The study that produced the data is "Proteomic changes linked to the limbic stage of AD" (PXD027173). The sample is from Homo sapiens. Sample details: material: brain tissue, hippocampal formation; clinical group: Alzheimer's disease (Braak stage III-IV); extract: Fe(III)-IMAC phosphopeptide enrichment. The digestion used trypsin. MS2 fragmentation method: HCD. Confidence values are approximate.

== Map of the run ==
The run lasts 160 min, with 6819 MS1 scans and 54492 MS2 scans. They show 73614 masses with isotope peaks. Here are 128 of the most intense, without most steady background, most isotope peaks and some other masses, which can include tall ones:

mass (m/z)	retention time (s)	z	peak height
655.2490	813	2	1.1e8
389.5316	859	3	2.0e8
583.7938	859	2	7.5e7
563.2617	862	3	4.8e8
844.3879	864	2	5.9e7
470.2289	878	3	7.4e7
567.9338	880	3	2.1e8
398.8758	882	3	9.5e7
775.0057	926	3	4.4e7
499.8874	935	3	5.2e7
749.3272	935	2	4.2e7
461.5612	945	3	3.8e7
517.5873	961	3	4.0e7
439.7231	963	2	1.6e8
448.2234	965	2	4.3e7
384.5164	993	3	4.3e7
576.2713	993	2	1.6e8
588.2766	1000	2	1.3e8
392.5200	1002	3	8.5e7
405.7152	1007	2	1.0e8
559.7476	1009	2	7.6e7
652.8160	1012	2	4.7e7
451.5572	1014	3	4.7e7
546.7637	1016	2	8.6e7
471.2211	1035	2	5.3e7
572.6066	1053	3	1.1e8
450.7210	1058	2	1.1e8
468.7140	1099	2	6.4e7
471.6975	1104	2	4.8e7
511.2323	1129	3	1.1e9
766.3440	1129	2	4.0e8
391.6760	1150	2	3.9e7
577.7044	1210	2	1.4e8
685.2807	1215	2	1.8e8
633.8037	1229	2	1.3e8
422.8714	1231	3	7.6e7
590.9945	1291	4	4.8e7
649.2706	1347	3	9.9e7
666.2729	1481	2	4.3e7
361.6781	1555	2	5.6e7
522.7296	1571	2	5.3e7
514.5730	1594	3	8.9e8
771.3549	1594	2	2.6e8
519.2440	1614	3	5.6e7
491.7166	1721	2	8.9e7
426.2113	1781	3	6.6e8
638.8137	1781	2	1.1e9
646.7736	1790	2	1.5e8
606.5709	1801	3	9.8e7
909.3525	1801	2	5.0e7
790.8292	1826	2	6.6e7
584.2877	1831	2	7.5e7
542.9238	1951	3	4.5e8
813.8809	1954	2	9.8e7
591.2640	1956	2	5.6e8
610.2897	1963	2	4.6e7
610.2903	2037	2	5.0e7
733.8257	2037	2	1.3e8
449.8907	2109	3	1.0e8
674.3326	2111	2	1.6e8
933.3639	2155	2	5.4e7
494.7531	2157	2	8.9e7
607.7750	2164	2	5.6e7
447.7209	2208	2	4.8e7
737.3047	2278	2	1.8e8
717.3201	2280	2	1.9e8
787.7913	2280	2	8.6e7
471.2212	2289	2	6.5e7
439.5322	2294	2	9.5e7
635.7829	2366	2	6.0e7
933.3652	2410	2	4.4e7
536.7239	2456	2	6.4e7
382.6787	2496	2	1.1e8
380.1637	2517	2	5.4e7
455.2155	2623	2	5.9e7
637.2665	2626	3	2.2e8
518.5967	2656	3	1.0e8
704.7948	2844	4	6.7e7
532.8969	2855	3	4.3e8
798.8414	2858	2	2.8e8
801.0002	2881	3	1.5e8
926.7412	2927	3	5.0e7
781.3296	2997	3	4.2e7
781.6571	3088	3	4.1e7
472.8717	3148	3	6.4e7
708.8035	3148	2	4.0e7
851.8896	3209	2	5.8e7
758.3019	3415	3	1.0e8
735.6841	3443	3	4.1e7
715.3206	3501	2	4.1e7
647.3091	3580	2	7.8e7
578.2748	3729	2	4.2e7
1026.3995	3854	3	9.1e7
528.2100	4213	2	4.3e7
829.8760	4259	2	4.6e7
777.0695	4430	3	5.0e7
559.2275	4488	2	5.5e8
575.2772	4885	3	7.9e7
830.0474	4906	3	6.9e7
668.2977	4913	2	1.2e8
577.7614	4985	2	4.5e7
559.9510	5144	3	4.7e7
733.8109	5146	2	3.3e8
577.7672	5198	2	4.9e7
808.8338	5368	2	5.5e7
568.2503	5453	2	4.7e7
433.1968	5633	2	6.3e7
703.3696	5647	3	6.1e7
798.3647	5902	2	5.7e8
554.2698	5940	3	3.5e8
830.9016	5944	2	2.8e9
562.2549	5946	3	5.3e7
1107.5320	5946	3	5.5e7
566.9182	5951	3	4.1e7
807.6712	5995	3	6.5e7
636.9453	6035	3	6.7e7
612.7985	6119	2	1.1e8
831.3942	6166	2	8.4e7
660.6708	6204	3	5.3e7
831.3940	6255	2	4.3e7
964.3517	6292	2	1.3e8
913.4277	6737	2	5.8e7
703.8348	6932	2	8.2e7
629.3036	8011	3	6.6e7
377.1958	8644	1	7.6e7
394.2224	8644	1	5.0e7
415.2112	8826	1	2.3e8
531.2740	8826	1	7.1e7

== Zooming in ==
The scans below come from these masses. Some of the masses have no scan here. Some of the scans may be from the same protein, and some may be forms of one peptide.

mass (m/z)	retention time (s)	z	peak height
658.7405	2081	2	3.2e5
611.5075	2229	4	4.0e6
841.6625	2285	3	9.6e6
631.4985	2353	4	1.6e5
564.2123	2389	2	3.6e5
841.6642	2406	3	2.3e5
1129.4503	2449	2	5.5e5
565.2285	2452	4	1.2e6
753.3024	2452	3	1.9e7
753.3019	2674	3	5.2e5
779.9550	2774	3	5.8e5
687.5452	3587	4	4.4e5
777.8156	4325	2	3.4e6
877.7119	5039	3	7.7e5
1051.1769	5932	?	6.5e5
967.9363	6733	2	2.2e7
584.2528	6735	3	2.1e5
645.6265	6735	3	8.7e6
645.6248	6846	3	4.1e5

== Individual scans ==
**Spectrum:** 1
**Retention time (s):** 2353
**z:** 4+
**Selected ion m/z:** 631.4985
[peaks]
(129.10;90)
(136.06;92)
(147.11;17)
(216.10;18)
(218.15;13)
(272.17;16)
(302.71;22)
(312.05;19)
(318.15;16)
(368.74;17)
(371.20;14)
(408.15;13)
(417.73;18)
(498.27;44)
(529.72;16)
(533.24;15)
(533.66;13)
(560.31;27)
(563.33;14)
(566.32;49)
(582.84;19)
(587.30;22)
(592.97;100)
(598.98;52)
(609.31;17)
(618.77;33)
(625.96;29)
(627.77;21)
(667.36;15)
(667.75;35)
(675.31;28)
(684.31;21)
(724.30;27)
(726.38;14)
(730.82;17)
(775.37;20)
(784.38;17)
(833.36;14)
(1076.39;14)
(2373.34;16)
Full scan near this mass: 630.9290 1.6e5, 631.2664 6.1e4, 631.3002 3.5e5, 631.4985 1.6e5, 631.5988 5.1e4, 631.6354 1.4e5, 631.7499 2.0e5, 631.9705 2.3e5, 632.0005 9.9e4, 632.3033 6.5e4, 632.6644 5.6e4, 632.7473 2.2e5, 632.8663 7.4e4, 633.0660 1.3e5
Suggested sequence: GKDS[Phospho]YETSQLDDQS[Phospho]AETHSHK
Chance of being right: 75%
Lower-ranked matches: GKDSYET[Phospho]SQLDDQS[Phospho]AETHSHK, probability 5%
Source protein: Osteopontin (SPP1, P10451), if the peptide is right
Assignments, assuming the first:
147.11 → y1
371.20 → y3
609.31 → y5
667.75 → y11^2
724.30 → y12^2
1076.39 → b9
129.10 → y1-H2O
618.77 → y11-H3PO4^2
675.31 → y12-H3PO4^2
533.24 → b5-H3PO4

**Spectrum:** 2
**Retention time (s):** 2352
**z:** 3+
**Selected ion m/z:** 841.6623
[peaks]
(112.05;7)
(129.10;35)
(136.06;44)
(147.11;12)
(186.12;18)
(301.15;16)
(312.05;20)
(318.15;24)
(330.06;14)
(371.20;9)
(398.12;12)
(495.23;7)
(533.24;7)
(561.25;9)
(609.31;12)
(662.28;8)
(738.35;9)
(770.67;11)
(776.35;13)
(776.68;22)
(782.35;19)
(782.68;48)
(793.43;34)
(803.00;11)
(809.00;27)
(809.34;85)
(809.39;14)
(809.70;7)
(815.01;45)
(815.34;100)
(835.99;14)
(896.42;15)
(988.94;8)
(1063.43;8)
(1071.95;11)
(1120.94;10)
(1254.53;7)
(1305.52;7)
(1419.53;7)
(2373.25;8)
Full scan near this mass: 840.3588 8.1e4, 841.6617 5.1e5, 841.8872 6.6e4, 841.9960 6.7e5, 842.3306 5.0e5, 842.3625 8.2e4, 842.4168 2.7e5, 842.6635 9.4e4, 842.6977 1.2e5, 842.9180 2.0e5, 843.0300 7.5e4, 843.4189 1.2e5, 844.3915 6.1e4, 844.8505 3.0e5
Suggested sequence: GKDS[Phospho]YETS[Phospho]QLDDQSAETHSHK
Chance of being right: 55%
Lower-ranked matches: GKDS[Phospho]YET[Phospho]SQLDDQSAETHSHK, probability 30%; GKDSYET[Phospho]S[Phospho]QLDDQSAETHSHK, probability 5%
Source protein: Osteopontin (SPP1, P10451)
Assignments, assuming the first:
147.11 → y1
371.20 → y3
609.31 → y5
738.35 → y6
809.39 → y7
896.42 → y8
1254.53 → y11
186.12 → b2
301.15 → b3
129.10 → y1-H2O
561.25 → y10-H2O^2
533.24 → b5-H3PO4
662.28 → b6-H3PO4
809.00 → precursor-H3PO4^3
835.99 → precursor-NH3^3

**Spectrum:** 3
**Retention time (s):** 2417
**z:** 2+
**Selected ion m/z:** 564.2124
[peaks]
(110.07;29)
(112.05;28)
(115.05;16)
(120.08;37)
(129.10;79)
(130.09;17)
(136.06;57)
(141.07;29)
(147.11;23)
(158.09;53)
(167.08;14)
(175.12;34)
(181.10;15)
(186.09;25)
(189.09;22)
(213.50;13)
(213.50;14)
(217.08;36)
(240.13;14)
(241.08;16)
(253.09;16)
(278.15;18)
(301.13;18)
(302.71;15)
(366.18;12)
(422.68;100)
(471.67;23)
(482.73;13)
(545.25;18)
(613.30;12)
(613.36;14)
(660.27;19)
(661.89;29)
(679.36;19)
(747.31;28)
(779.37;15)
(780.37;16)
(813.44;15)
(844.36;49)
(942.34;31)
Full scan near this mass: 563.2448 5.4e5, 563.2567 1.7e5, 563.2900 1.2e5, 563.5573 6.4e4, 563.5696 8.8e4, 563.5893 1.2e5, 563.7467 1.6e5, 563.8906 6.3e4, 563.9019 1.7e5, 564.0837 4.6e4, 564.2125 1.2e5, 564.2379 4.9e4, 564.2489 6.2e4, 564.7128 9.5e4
Suggested sequence: NAPSDWDS[Phospho]R
Chance of being right: 98%
Lower-ranked matches: none
Source protein: Osteopontin (SPP1, P10451)
Assignments:
175.12 → y1
942.34 → y7
471.67 → y7^2
186.09 → b2
545.25 → y4-H3PO4
660.27 → y5-H3PO4
747.31 → y6-H3PO4
844.36 → y7-H3PO4
422.68 → y7-H3PO4^2
158.09 → a2

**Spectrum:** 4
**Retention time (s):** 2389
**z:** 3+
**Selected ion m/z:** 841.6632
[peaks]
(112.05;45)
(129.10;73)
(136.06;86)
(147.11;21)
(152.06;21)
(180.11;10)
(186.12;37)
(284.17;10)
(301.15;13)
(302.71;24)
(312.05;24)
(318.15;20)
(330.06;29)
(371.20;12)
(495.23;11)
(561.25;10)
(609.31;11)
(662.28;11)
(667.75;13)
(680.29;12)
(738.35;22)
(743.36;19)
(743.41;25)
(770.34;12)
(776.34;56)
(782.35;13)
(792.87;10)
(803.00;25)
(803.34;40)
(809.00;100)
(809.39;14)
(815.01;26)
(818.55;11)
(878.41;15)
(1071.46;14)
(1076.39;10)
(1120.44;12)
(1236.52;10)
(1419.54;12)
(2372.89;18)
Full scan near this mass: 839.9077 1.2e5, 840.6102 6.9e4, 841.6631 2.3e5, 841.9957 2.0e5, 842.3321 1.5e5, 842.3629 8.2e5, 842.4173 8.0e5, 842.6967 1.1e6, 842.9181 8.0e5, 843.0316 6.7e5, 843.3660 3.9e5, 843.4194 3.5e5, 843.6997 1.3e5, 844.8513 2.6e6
Suggested sequence: GKDSYET[Phospho]SQLDDQS[Phospho]AETHSHK
Chance of being right: 45%
Lower-ranked matches: GKDSYETS[Phospho]QLDDQS[Phospho]AETHSHK, probability 45%; GKDS[Phospho]YETSQLDDQS[Phospho]AETHSHK, probability 5%
Source protein: Osteopontin (SPP1, P10451)
Assignments, assuming the first:
147.11 → y1
284.17 → y2
371.20 → y3
609.31 → y5
738.35 → y6
809.39 → y7
667.75 → y11^2
186.12 → b2
301.15 → b3
680.29 → b6
1076.39 → b9
1419.54 → b12
129.10 → y1-H2O
878.41 → y8-H3PO4
561.25 → y10-H3PO4^2
1236.52 → y11-H3PO4
1120.44 → y19-H3PO4^2
662.28 → b6-H2O
809.00 → precursor-H3PO4^3

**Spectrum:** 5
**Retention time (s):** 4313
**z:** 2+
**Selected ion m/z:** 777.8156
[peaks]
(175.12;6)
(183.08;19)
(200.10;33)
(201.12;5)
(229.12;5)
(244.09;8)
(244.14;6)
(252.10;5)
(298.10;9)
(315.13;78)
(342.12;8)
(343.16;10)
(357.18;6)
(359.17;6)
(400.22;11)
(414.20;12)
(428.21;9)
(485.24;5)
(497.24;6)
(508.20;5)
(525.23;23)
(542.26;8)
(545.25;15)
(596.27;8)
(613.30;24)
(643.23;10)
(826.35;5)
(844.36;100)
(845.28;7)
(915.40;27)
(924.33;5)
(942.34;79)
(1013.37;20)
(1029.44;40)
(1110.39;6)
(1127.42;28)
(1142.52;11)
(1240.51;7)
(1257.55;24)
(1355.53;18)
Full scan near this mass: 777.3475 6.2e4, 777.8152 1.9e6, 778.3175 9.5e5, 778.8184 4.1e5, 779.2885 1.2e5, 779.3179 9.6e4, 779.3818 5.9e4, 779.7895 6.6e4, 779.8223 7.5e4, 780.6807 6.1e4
Against scan 3, the neutral mass is about 427.21 Da heavier. Recurring here: scan 3's y1 and y7. Shifted by that mass: that scan's b2 to 613.30 (b6 here).
Suggested sequence: AQDLNAPSDWDS[Phospho]R
Chance of being right: 99%
Lower-ranked matches: none
Source protein: Osteopontin (SPP1, P10451)
Assignments:
175.12 → y1
342.12 → y2
643.23 → y4
845.28 → y6
942.34 → y7
1013.37 → y8
1127.42 → y9
1240.51 → y10
1355.53 → y11
200.10 → b2
315.13 → b3
428.21 → b4
542.26 → b5
613.30 → b6
244.14 → y2-H3PO4
359.17 → y3-H3PO4
545.25 → y4-H3PO4
844.36 → y7-H3PO4
924.33 → y7-H2O
915.40 → y8-H3PO4
1029.44 → y9-H3PO4
1110.39 → y9-NH3
1142.52 → y10-H3PO4
1257.55 → y11-H3PO4
183.08 → b2-NH3
298.10 → b3-NH3
525.23 → b5-NH3
596.27 → b6-NH3
400.22 → a4
201.12 → int. DL-CO
229.12 → int. DL
244.09 → int. QD
343.16 → int. DLN
357.18 → int. QDL
414.20 → int. DLNA

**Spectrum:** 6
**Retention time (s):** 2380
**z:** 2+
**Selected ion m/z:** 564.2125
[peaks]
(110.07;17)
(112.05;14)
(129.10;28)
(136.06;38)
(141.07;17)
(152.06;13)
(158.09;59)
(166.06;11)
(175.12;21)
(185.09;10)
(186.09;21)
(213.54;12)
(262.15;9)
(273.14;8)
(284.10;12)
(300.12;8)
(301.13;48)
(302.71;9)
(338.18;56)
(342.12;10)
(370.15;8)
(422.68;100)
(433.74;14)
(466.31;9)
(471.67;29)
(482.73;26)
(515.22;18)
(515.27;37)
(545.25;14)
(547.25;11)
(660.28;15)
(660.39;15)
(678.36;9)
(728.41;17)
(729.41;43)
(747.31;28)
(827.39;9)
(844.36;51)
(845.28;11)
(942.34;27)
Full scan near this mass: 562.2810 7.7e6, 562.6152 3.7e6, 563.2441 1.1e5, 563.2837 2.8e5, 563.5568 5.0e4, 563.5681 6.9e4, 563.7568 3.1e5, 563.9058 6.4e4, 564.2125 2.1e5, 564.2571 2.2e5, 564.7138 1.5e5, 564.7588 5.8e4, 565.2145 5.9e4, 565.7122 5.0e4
The same precursor as scan 3. The peaks in common include that scan's b2, y1, y7 and y7^2.
Suggested sequence: NAPSDWDS[Phospho]R
Chance of being right: 98%
Lower-ranked matches: none
Source protein: Osteopontin (SPP1, P10451)
Assignments:
175.12 → y1
342.12 → y2
845.28 → y6
942.34 → y7
471.67 → y7^2
186.09 → b2
545.25 → y4-H3PO4
660.28 → y5-H3PO4
747.31 → y6-H3PO4
844.36 → y7-H3PO4
422.68 → y7-H3PO4^2
158.09 → a2
185.09 → int. PS
300.12 → int. PSD

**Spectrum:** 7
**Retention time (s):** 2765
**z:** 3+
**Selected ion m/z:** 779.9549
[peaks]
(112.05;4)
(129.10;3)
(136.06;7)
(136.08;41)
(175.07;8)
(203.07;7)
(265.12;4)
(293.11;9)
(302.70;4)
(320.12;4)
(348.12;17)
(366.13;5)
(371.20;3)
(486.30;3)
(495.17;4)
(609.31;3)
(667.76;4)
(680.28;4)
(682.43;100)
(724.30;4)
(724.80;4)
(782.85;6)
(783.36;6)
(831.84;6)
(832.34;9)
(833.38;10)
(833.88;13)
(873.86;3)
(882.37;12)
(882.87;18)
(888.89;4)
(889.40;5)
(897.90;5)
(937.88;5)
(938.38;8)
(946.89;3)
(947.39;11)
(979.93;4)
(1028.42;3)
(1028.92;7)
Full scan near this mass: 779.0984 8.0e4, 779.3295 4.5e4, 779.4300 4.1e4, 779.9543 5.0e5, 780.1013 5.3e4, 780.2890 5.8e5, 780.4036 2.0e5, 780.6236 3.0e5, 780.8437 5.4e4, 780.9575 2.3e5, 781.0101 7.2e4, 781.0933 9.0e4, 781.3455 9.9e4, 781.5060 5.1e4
Suggested sequence: DS[Phospho]YETSQLDDQS[Phospho]AETHSHK
Chance of being right: 65%
Lower-ranked matches: DSYET[Phospho]SQLDDQS[Phospho]AETHSHK, probability 15%
Source protein: Osteopontin (SPP1, P10451), if the peptide is right
Assignments, assuming the first:
371.20 → y3
609.31 → y5
667.76 → y11^2
724.30 → y12^2
831.84 → y14^2
882.37 → y15^2
946.89 → y16^2
1028.42 → y17^2
129.10 → y1-H2O
782.85 → y14-H3PO4^2
833.38 → y15-H3PO4^2
873.86 → y15-NH3^2
897.90 → y16-H3PO4^2
937.88 → y16-H2O^2
938.38 → y16-NH3^2
348.12 → b3-H3PO4
136.08 → imm(Y)
724.80 → y12^2 13C
783.36 → y14-H3PO4^2 13C
832.34 → y14^2 13C
833.88 → y15-H3PO4^2 13C
882.87 → y15^2 13C
1028.92 → y17^2 13C

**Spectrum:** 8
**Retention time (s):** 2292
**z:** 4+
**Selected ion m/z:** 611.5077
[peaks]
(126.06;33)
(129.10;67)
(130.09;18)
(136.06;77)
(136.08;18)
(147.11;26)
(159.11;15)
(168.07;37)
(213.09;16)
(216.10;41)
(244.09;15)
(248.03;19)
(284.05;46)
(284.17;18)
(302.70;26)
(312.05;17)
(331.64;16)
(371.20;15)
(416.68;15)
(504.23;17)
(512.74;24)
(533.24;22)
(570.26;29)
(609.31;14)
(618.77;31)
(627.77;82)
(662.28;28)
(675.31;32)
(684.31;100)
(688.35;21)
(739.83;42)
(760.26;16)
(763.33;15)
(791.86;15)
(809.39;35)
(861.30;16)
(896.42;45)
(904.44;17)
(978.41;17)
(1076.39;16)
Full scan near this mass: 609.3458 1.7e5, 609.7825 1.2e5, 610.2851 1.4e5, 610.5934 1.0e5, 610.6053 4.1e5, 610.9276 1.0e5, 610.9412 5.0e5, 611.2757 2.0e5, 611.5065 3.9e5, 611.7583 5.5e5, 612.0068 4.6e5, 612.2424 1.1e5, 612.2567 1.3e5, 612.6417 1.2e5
Suggested sequence: GKDS[Phospho]YETSQLDDQSAETHSHK
Chance of being right: 99%
Lower-ranked matches: none
Source protein: Osteopontin (SPP1, P10451)
Assignments:
147.11 → y1
284.17 → y2
371.20 → y3
609.31 → y5
809.39 → y7
896.42 → y8
512.74 → y9^2
570.26 → y10^2
627.77 → y11^2
684.31 → y12^2
791.86 → y14^2
760.26 → b6
861.30 → b7
1076.39 → b9
129.10 → y1-H2O
130.09 → y1-NH3
504.23 → y9-NH3^2
618.77 → y11-H2O^2
675.31 → y12-H2O^2
739.83 → y13-NH3^2
533.24 → b5-H3PO4
662.28 → b6-H3PO4
331.64 → b6-H3PO4^2
763.33 → b7-H3PO4
978.41 → b9-H3PO4
216.10 → int. SQ
244.09 → int. DQ
136.08 → imm(Y)

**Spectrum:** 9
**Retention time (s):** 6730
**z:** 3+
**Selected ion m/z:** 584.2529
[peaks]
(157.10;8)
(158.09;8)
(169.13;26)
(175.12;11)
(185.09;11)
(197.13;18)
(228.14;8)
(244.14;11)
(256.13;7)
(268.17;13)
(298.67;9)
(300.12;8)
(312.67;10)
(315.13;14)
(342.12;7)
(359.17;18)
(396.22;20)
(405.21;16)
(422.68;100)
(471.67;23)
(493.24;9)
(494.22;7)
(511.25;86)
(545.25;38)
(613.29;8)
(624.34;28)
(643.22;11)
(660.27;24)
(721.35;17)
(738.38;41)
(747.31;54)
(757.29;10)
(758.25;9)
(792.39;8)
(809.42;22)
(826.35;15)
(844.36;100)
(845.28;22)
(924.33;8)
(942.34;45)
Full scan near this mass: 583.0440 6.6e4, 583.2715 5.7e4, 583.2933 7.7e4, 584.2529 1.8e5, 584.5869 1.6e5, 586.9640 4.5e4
Compared with scan 5, the neutral mass is about 196.12 Da heavier. The peaks in common include scan 5's y1, y2, y4, y6 and y7. Moved by the same mass: that scan's b2 to 396.22 (b4 here), b3 to 511.25 (b5 here), b4 to 624.34 (b6 here), b5 to 738.38 (b7 here), b6 to 809.42 (b8 here).
Suggested sequence: PVAQDLNAPSDWDS[Phospho]R
Chance of being right: 99%
Lower-ranked matches: none
Source protein: Osteopontin (SPP1, P10451)
Assignments:
175.12 → y1
342.12 → y2
643.22 → y4
758.25 → y5
845.28 → y6
942.34 → y7
471.67 → y7^2
197.13 → b2
268.17 → b3
396.22 → b4
511.25 → b5
624.34 → b6
738.38 → b7
809.42 → b8
158.09 → y1-NH3
244.14 → y2-H3PO4
359.17 → y3-H3PO4
545.25 → y4-H3PO4
660.27 → y5-H3PO4
747.31 → y6-H3PO4
844.36 → y7-H3PO4
924.33 → y7-H2O
422.68 → y7-H3PO4^2
493.24 → b5-H2O
494.22 → b5-NH3
721.35 → b7-NH3
792.39 → b8-NH3
169.13 → a2
157.10 → int. PS-CO
185.09 → int. PS
228.14 → int. LN
256.13 → int. APS
300.12 → int. PSD
315.13 → int. AQD

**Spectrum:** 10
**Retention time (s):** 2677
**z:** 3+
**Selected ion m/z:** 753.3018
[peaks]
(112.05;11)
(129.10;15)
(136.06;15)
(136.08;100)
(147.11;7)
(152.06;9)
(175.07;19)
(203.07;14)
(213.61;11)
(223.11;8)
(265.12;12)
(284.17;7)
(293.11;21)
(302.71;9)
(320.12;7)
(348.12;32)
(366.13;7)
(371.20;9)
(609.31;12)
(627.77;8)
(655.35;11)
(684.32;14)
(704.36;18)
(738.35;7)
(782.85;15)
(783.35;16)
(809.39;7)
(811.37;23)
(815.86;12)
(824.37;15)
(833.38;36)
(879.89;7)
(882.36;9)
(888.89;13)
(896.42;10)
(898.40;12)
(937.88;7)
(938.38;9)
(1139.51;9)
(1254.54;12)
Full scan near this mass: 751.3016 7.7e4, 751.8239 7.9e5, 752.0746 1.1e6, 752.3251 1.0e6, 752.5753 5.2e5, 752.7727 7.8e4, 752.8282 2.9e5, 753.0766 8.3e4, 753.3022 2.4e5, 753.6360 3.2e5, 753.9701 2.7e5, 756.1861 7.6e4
Against scan 8, the neutral mass is about 185.12 Da lighter. Shared peaks include scan 8's y1, y2, y3, y5, y7, y8, y11^2 and y12^2.
Suggested sequence: DSYETS[Phospho]QLDDQSAETHSHK
Chance of being right: 95%
Lower-ranked matches: none
Source protein: Osteopontin (SPP1, P10451)
Assignments:
147.11 → y1
284.17 → y2
371.20 → y3
609.31 → y5
738.35 → y6
809.39 → y7
896.42 → y8
1139.51 → y10
1254.54 → y11
627.77 → y11^2
684.32 → y12^2
882.36 → y15^2
203.07 → b2
366.13 → b3
129.10 → y1-H2O
782.85 → y14-H3PO4^2
833.38 → y15-H3PO4^2
937.88 → y16-H2O^2
938.38 → y16-NH3^2
348.12 → b3-H2O
175.07 → a2
265.12 → int. YE-CO
293.11 → int. YE
136.08 → imm(Y)
783.35 → y14-H3PO4^2 13C

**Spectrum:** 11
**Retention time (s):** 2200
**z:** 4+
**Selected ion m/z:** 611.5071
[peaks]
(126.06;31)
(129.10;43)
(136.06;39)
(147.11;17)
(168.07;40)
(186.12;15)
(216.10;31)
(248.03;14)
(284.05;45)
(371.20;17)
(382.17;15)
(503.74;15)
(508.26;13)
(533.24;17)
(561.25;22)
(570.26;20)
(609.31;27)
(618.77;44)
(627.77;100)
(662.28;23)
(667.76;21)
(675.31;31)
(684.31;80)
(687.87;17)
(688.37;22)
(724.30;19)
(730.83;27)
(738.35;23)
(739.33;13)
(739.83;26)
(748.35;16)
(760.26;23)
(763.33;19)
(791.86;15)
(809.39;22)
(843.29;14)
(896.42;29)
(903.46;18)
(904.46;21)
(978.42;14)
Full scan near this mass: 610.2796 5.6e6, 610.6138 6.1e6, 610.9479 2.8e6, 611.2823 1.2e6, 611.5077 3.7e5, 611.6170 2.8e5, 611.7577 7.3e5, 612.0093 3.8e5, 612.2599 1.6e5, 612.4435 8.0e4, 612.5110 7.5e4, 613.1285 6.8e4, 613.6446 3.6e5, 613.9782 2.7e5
The same precursor as scan 8, but 2 min earlier. Shared peaks include scan 8's y3, y5, y7, y8, y10^2, y11^2, y12^2 and y14^2.
Suggested sequence: GKDS[Phospho]YETSQLDDQSAETHSHK
Chance of being right: 99%
Lower-ranked matches: none
Source protein: Osteopontin (SPP1, P10451)
Assignments:
147.11 → y1
371.20 → y3
508.26 → y4
609.31 → y5
738.35 → y6
809.39 → y7
896.42 → y8
570.26 → y10^2
627.77 → y11^2
684.31 → y12^2
748.35 → y13^2
791.86 → y14^2
186.12 → b2
760.26 → b6
129.10 → y1-H2O
503.74 → y9-H2O^2
561.25 → y10-H2O^2
618.77 → y11-H2O^2
675.31 → y12-H2O^2
739.33 → y13-H2O^2
739.83 → y13-NH3^2
533.24 → b5-H3PO4
662.28 → b6-H3PO4
763.33 → b7-H3PO4
843.29 → b7-H2O
382.17 → b7-H3PO4^2
978.42 → b9-H3PO4
216.10 → int. SQ

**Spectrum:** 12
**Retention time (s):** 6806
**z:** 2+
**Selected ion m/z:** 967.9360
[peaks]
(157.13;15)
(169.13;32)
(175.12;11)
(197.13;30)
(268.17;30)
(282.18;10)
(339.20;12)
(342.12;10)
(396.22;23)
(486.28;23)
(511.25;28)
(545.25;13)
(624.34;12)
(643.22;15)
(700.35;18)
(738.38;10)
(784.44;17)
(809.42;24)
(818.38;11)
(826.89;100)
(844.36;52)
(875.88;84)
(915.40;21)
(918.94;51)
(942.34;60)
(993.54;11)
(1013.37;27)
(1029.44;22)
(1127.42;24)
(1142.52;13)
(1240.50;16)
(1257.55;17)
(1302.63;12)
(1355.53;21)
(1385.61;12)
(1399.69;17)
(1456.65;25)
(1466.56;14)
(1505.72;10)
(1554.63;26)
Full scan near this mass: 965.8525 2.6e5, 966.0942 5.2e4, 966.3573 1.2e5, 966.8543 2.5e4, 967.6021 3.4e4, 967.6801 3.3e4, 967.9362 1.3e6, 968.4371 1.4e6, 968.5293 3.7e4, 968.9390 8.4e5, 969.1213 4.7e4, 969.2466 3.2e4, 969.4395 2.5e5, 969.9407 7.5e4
Compared with scan 9, the neutral mass is about 184.12 Da heavier. The peaks in common include that scan's y1, y2, y4 and y7. Moved by the same mass: that scan's b8 to 993.54 (b10 here).
Suggested sequence: AIPVAQDLNAPSDWDS[Phospho]R
Chance of being right: 99%
Lower-ranked matches: none
Source protein: Osteopontin (SPP1, P10451)
Assignments:
175.12 → y1
342.12 → y2
643.22 → y4
942.34 → y7
1013.37 → y8
1127.42 → y9
1240.50 → y10
1355.53 → y11
1554.63 → y13
875.88 → y15^2
282.18 → b3
993.54 → b10
545.25 → y4-H3PO4
844.36 → y7-H3PO4
915.40 → y8-H3PO4
1029.44 → y9-H3PO4
1142.52 → y10-H3PO4
1257.55 → y11-H3PO4
1385.61 → y12-H3PO4
1466.56 → y12-NH3
1456.65 → y13-H3PO4
826.89 → y15-H3PO4^2
157.13 → a2
918.94 → precursor-H3PO4^2
169.13 → int. PV-CO
197.13 → int. PV
268.17 → int. PVA
396.22 → int. PVAQ
511.25 → int. PVAQD
624.34 → int. PVAQDL

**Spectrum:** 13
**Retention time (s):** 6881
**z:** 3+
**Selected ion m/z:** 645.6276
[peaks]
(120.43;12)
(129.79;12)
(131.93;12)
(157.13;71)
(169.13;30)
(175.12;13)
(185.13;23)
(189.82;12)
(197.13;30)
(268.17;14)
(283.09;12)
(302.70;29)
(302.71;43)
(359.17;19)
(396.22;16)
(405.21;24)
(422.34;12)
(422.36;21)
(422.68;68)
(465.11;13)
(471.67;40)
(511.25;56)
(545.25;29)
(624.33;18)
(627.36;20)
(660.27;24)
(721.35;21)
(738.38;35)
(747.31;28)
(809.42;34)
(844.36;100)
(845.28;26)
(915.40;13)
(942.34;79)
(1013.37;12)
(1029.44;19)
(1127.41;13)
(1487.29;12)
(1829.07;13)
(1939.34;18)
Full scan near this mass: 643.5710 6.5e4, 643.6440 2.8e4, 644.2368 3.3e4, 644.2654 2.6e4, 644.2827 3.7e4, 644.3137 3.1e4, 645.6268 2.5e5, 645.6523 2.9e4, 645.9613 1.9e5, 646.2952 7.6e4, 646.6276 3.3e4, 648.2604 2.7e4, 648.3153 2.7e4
The same neutral mass as scan 12, in a different charge state. The peaks in common include that scan's y1, y7, y8 and y9.
Suggested sequence: AIPVAQDLNAPSDWDS[Phospho]R
Chance of being right: 99%
Lower-ranked matches: none
Source protein: Osteopontin (SPP1, P10451)
Assignments:
175.12 → y1
845.28 → y6
942.34 → y7
471.67 → y7^2
1013.37 → y8
1127.41 → y9
185.13 → b2
359.17 → y3-H3PO4
545.25 → y4-H3PO4
660.27 → y5-H3PO4
747.31 → y6-H3PO4
844.36 → y7-H3PO4
422.68 → y7-H3PO4^2
915.40 → y8-H3PO4
1029.44 → y9-H3PO4
157.13 → a2
169.13 → int. PV-CO
197.13 → int. PV
268.17 → int. PVA
396.22 → int. PVAQ
511.25 → int. PVAQD
624.33 → int. PVAQDL

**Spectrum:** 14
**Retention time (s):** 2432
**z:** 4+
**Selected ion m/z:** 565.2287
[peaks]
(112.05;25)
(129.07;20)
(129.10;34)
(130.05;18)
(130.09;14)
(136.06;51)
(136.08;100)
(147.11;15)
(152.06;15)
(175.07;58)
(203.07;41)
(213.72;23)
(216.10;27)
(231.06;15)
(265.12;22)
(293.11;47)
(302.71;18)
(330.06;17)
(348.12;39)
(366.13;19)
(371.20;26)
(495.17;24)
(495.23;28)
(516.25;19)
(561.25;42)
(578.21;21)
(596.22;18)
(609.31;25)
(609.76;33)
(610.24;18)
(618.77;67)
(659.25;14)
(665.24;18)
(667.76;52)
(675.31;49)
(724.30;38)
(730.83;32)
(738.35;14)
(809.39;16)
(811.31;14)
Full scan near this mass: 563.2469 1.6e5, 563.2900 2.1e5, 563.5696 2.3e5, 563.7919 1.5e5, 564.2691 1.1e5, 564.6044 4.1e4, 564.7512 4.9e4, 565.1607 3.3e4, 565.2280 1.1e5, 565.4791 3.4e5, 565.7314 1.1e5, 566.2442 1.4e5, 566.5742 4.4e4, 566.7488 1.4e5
Same neutral mass as scan 10, in a different charge state, but 4 min earlier. A modification may sit on another residue here, which would move the fragments between the two sites. Shared peaks include scan 10's b2, b3, y1, y3, y5, y6 and y7.
Suggested sequence: DSYETSQLDDQS[Phospho]AETHSHK
Chance of being right: 99%
Lower-ranked matches: none
Source protein: Osteopontin (SPP1, P10451)
Assignments:
147.11 → y1
371.20 → y3
609.31 → y5
738.35 → y6
809.39 → y7
610.24 → y10^2
667.76 → y11^2
724.30 → y12^2
203.07 → b2
366.13 → b3
495.17 → b4
596.22 → b5
811.31 → b7
129.10 → y1-H2O
130.09 → y1-NH3
561.25 → y10-H3PO4^2
618.77 → y11-H3PO4^2
659.25 → y11-NH3^2
675.31 → y12-H3PO4^2
348.12 → b3-H2O
578.21 → b5-H2O
665.24 → b6-H2O
175.07 → a2
216.10 → int. SQ
231.06 → int. DD
265.12 → int. YE-CO
293.11 → int. YE
136.08 → imm(Y)

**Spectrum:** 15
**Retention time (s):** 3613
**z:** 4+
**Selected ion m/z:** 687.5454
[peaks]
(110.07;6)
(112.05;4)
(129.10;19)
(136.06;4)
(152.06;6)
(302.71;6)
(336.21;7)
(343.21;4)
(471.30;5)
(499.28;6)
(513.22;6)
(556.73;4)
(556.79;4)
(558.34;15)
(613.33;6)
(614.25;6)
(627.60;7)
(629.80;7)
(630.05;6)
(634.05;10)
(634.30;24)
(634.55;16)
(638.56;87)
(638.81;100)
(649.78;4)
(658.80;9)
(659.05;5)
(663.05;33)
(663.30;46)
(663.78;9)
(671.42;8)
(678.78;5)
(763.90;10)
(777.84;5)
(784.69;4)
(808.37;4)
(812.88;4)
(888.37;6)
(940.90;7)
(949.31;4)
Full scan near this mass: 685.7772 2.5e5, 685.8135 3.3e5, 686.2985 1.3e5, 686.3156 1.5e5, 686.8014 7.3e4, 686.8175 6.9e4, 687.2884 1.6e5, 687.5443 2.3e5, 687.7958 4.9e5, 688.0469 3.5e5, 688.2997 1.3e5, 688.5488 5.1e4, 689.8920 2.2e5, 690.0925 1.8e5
Suggested sequence: no confident match

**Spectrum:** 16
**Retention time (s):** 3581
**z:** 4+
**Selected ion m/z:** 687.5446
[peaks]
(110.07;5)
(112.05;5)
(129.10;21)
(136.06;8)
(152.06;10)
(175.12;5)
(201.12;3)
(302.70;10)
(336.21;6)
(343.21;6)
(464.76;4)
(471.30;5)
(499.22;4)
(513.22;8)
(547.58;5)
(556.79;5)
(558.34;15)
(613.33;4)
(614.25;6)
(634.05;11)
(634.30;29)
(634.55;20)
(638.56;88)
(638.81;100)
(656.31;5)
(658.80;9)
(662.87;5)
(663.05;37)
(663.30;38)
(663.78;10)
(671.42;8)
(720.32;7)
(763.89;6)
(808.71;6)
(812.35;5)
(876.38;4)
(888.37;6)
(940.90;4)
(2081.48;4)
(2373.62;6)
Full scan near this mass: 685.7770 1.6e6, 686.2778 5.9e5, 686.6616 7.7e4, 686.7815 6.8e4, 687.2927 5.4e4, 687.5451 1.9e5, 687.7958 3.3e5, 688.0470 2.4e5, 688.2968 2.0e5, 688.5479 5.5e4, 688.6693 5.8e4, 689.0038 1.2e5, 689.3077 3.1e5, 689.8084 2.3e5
Suggested sequence: KANDESNEHSDVIDS[Phospho]QELSKVS[Phospho]R
Chance of being right: 98%
Lower-ranked matches: none
Source protein: Osteopontin (SPP1, P10451)
Assignments:
175.12 → y1
656.31 → y5
888.37 → b8
513.22 → b9^2
614.25 → b11^2
663.78 → b12^2
720.32 → b13^2
343.21 → y3-H3PO4
471.30 → y4-H3PO4
558.34 → y5-H3PO4
671.42 → y6-H3PO4
336.21 → y6-H3PO4^2
464.76 → y8-H3PO4^2
812.35 → b15-H3PO4^2
876.38 → b16-H3PO4^2
940.90 → b17-H3PO4^2
663.05 → precursor-H3PO4^4
110.07 → imm(H)
663.30 → precursor-H3PO4^4 13C

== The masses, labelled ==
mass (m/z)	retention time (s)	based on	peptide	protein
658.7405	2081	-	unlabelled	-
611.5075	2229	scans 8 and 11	GKDS[Phospho]YETSQLDDQSAETHSHK	SPP1
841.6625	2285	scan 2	GKDS[Phospho]YETS[Phospho]QLDDQSAETHSHK (site uncertain)	SPP1
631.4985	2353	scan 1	GKDS[Phospho]YETSQLDDQS[Phospho]AETHSHK (uncertain)	SPP1, if the peptide is right
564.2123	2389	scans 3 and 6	NAPSDWDS[Phospho]R	SPP1
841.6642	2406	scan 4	GKDSYET[Phospho]SQLDDQS[Phospho]AETHSHK (site uncertain)	SPP1
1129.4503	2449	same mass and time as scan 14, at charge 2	DSYETSQLDDQS[Phospho]AETHSHK	SPP1
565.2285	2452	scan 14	DSYETSQLDDQS[Phospho]AETHSHK	SPP1
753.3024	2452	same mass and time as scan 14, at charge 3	DSYETSQLDDQS[Phospho]AETHSHK	SPP1
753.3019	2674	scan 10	DSYETS[Phospho]QLDDQSAETHSHK	SPP1
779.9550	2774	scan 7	DS[Phospho]YETSQLDDQS[Phospho]AETHSHK (uncertain)	SPP1, if the peptide is right
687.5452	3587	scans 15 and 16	KANDESNEHSDVIDS[Phospho]QELSKVS[Phospho]R	SPP1
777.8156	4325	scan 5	AQDLNAPSDWDS[Phospho]R	SPP1
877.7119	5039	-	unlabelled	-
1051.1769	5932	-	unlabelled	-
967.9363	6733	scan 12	AIPVAQDLNAPSDWDS[Phospho]R	SPP1
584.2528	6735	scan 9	PVAQDLNAPSDWDS[Phospho]R	SPP1
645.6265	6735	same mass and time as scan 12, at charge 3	AIPVAQDLNAPSDWDS[Phospho]R	SPP1
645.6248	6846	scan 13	AIPVAQDLNAPSDWDS[Phospho]R	SPP1

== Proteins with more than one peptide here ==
- Scans 2, 3, 4, 5, 6, 8, 9, 10, 11, 12, 13, 14 and 16: 7 peptides of Osteopontin (SPP1, P10451). These scans cover residues 204-241 and 249-271 of its 314 residues. Scans 1 and 7 may belong here too.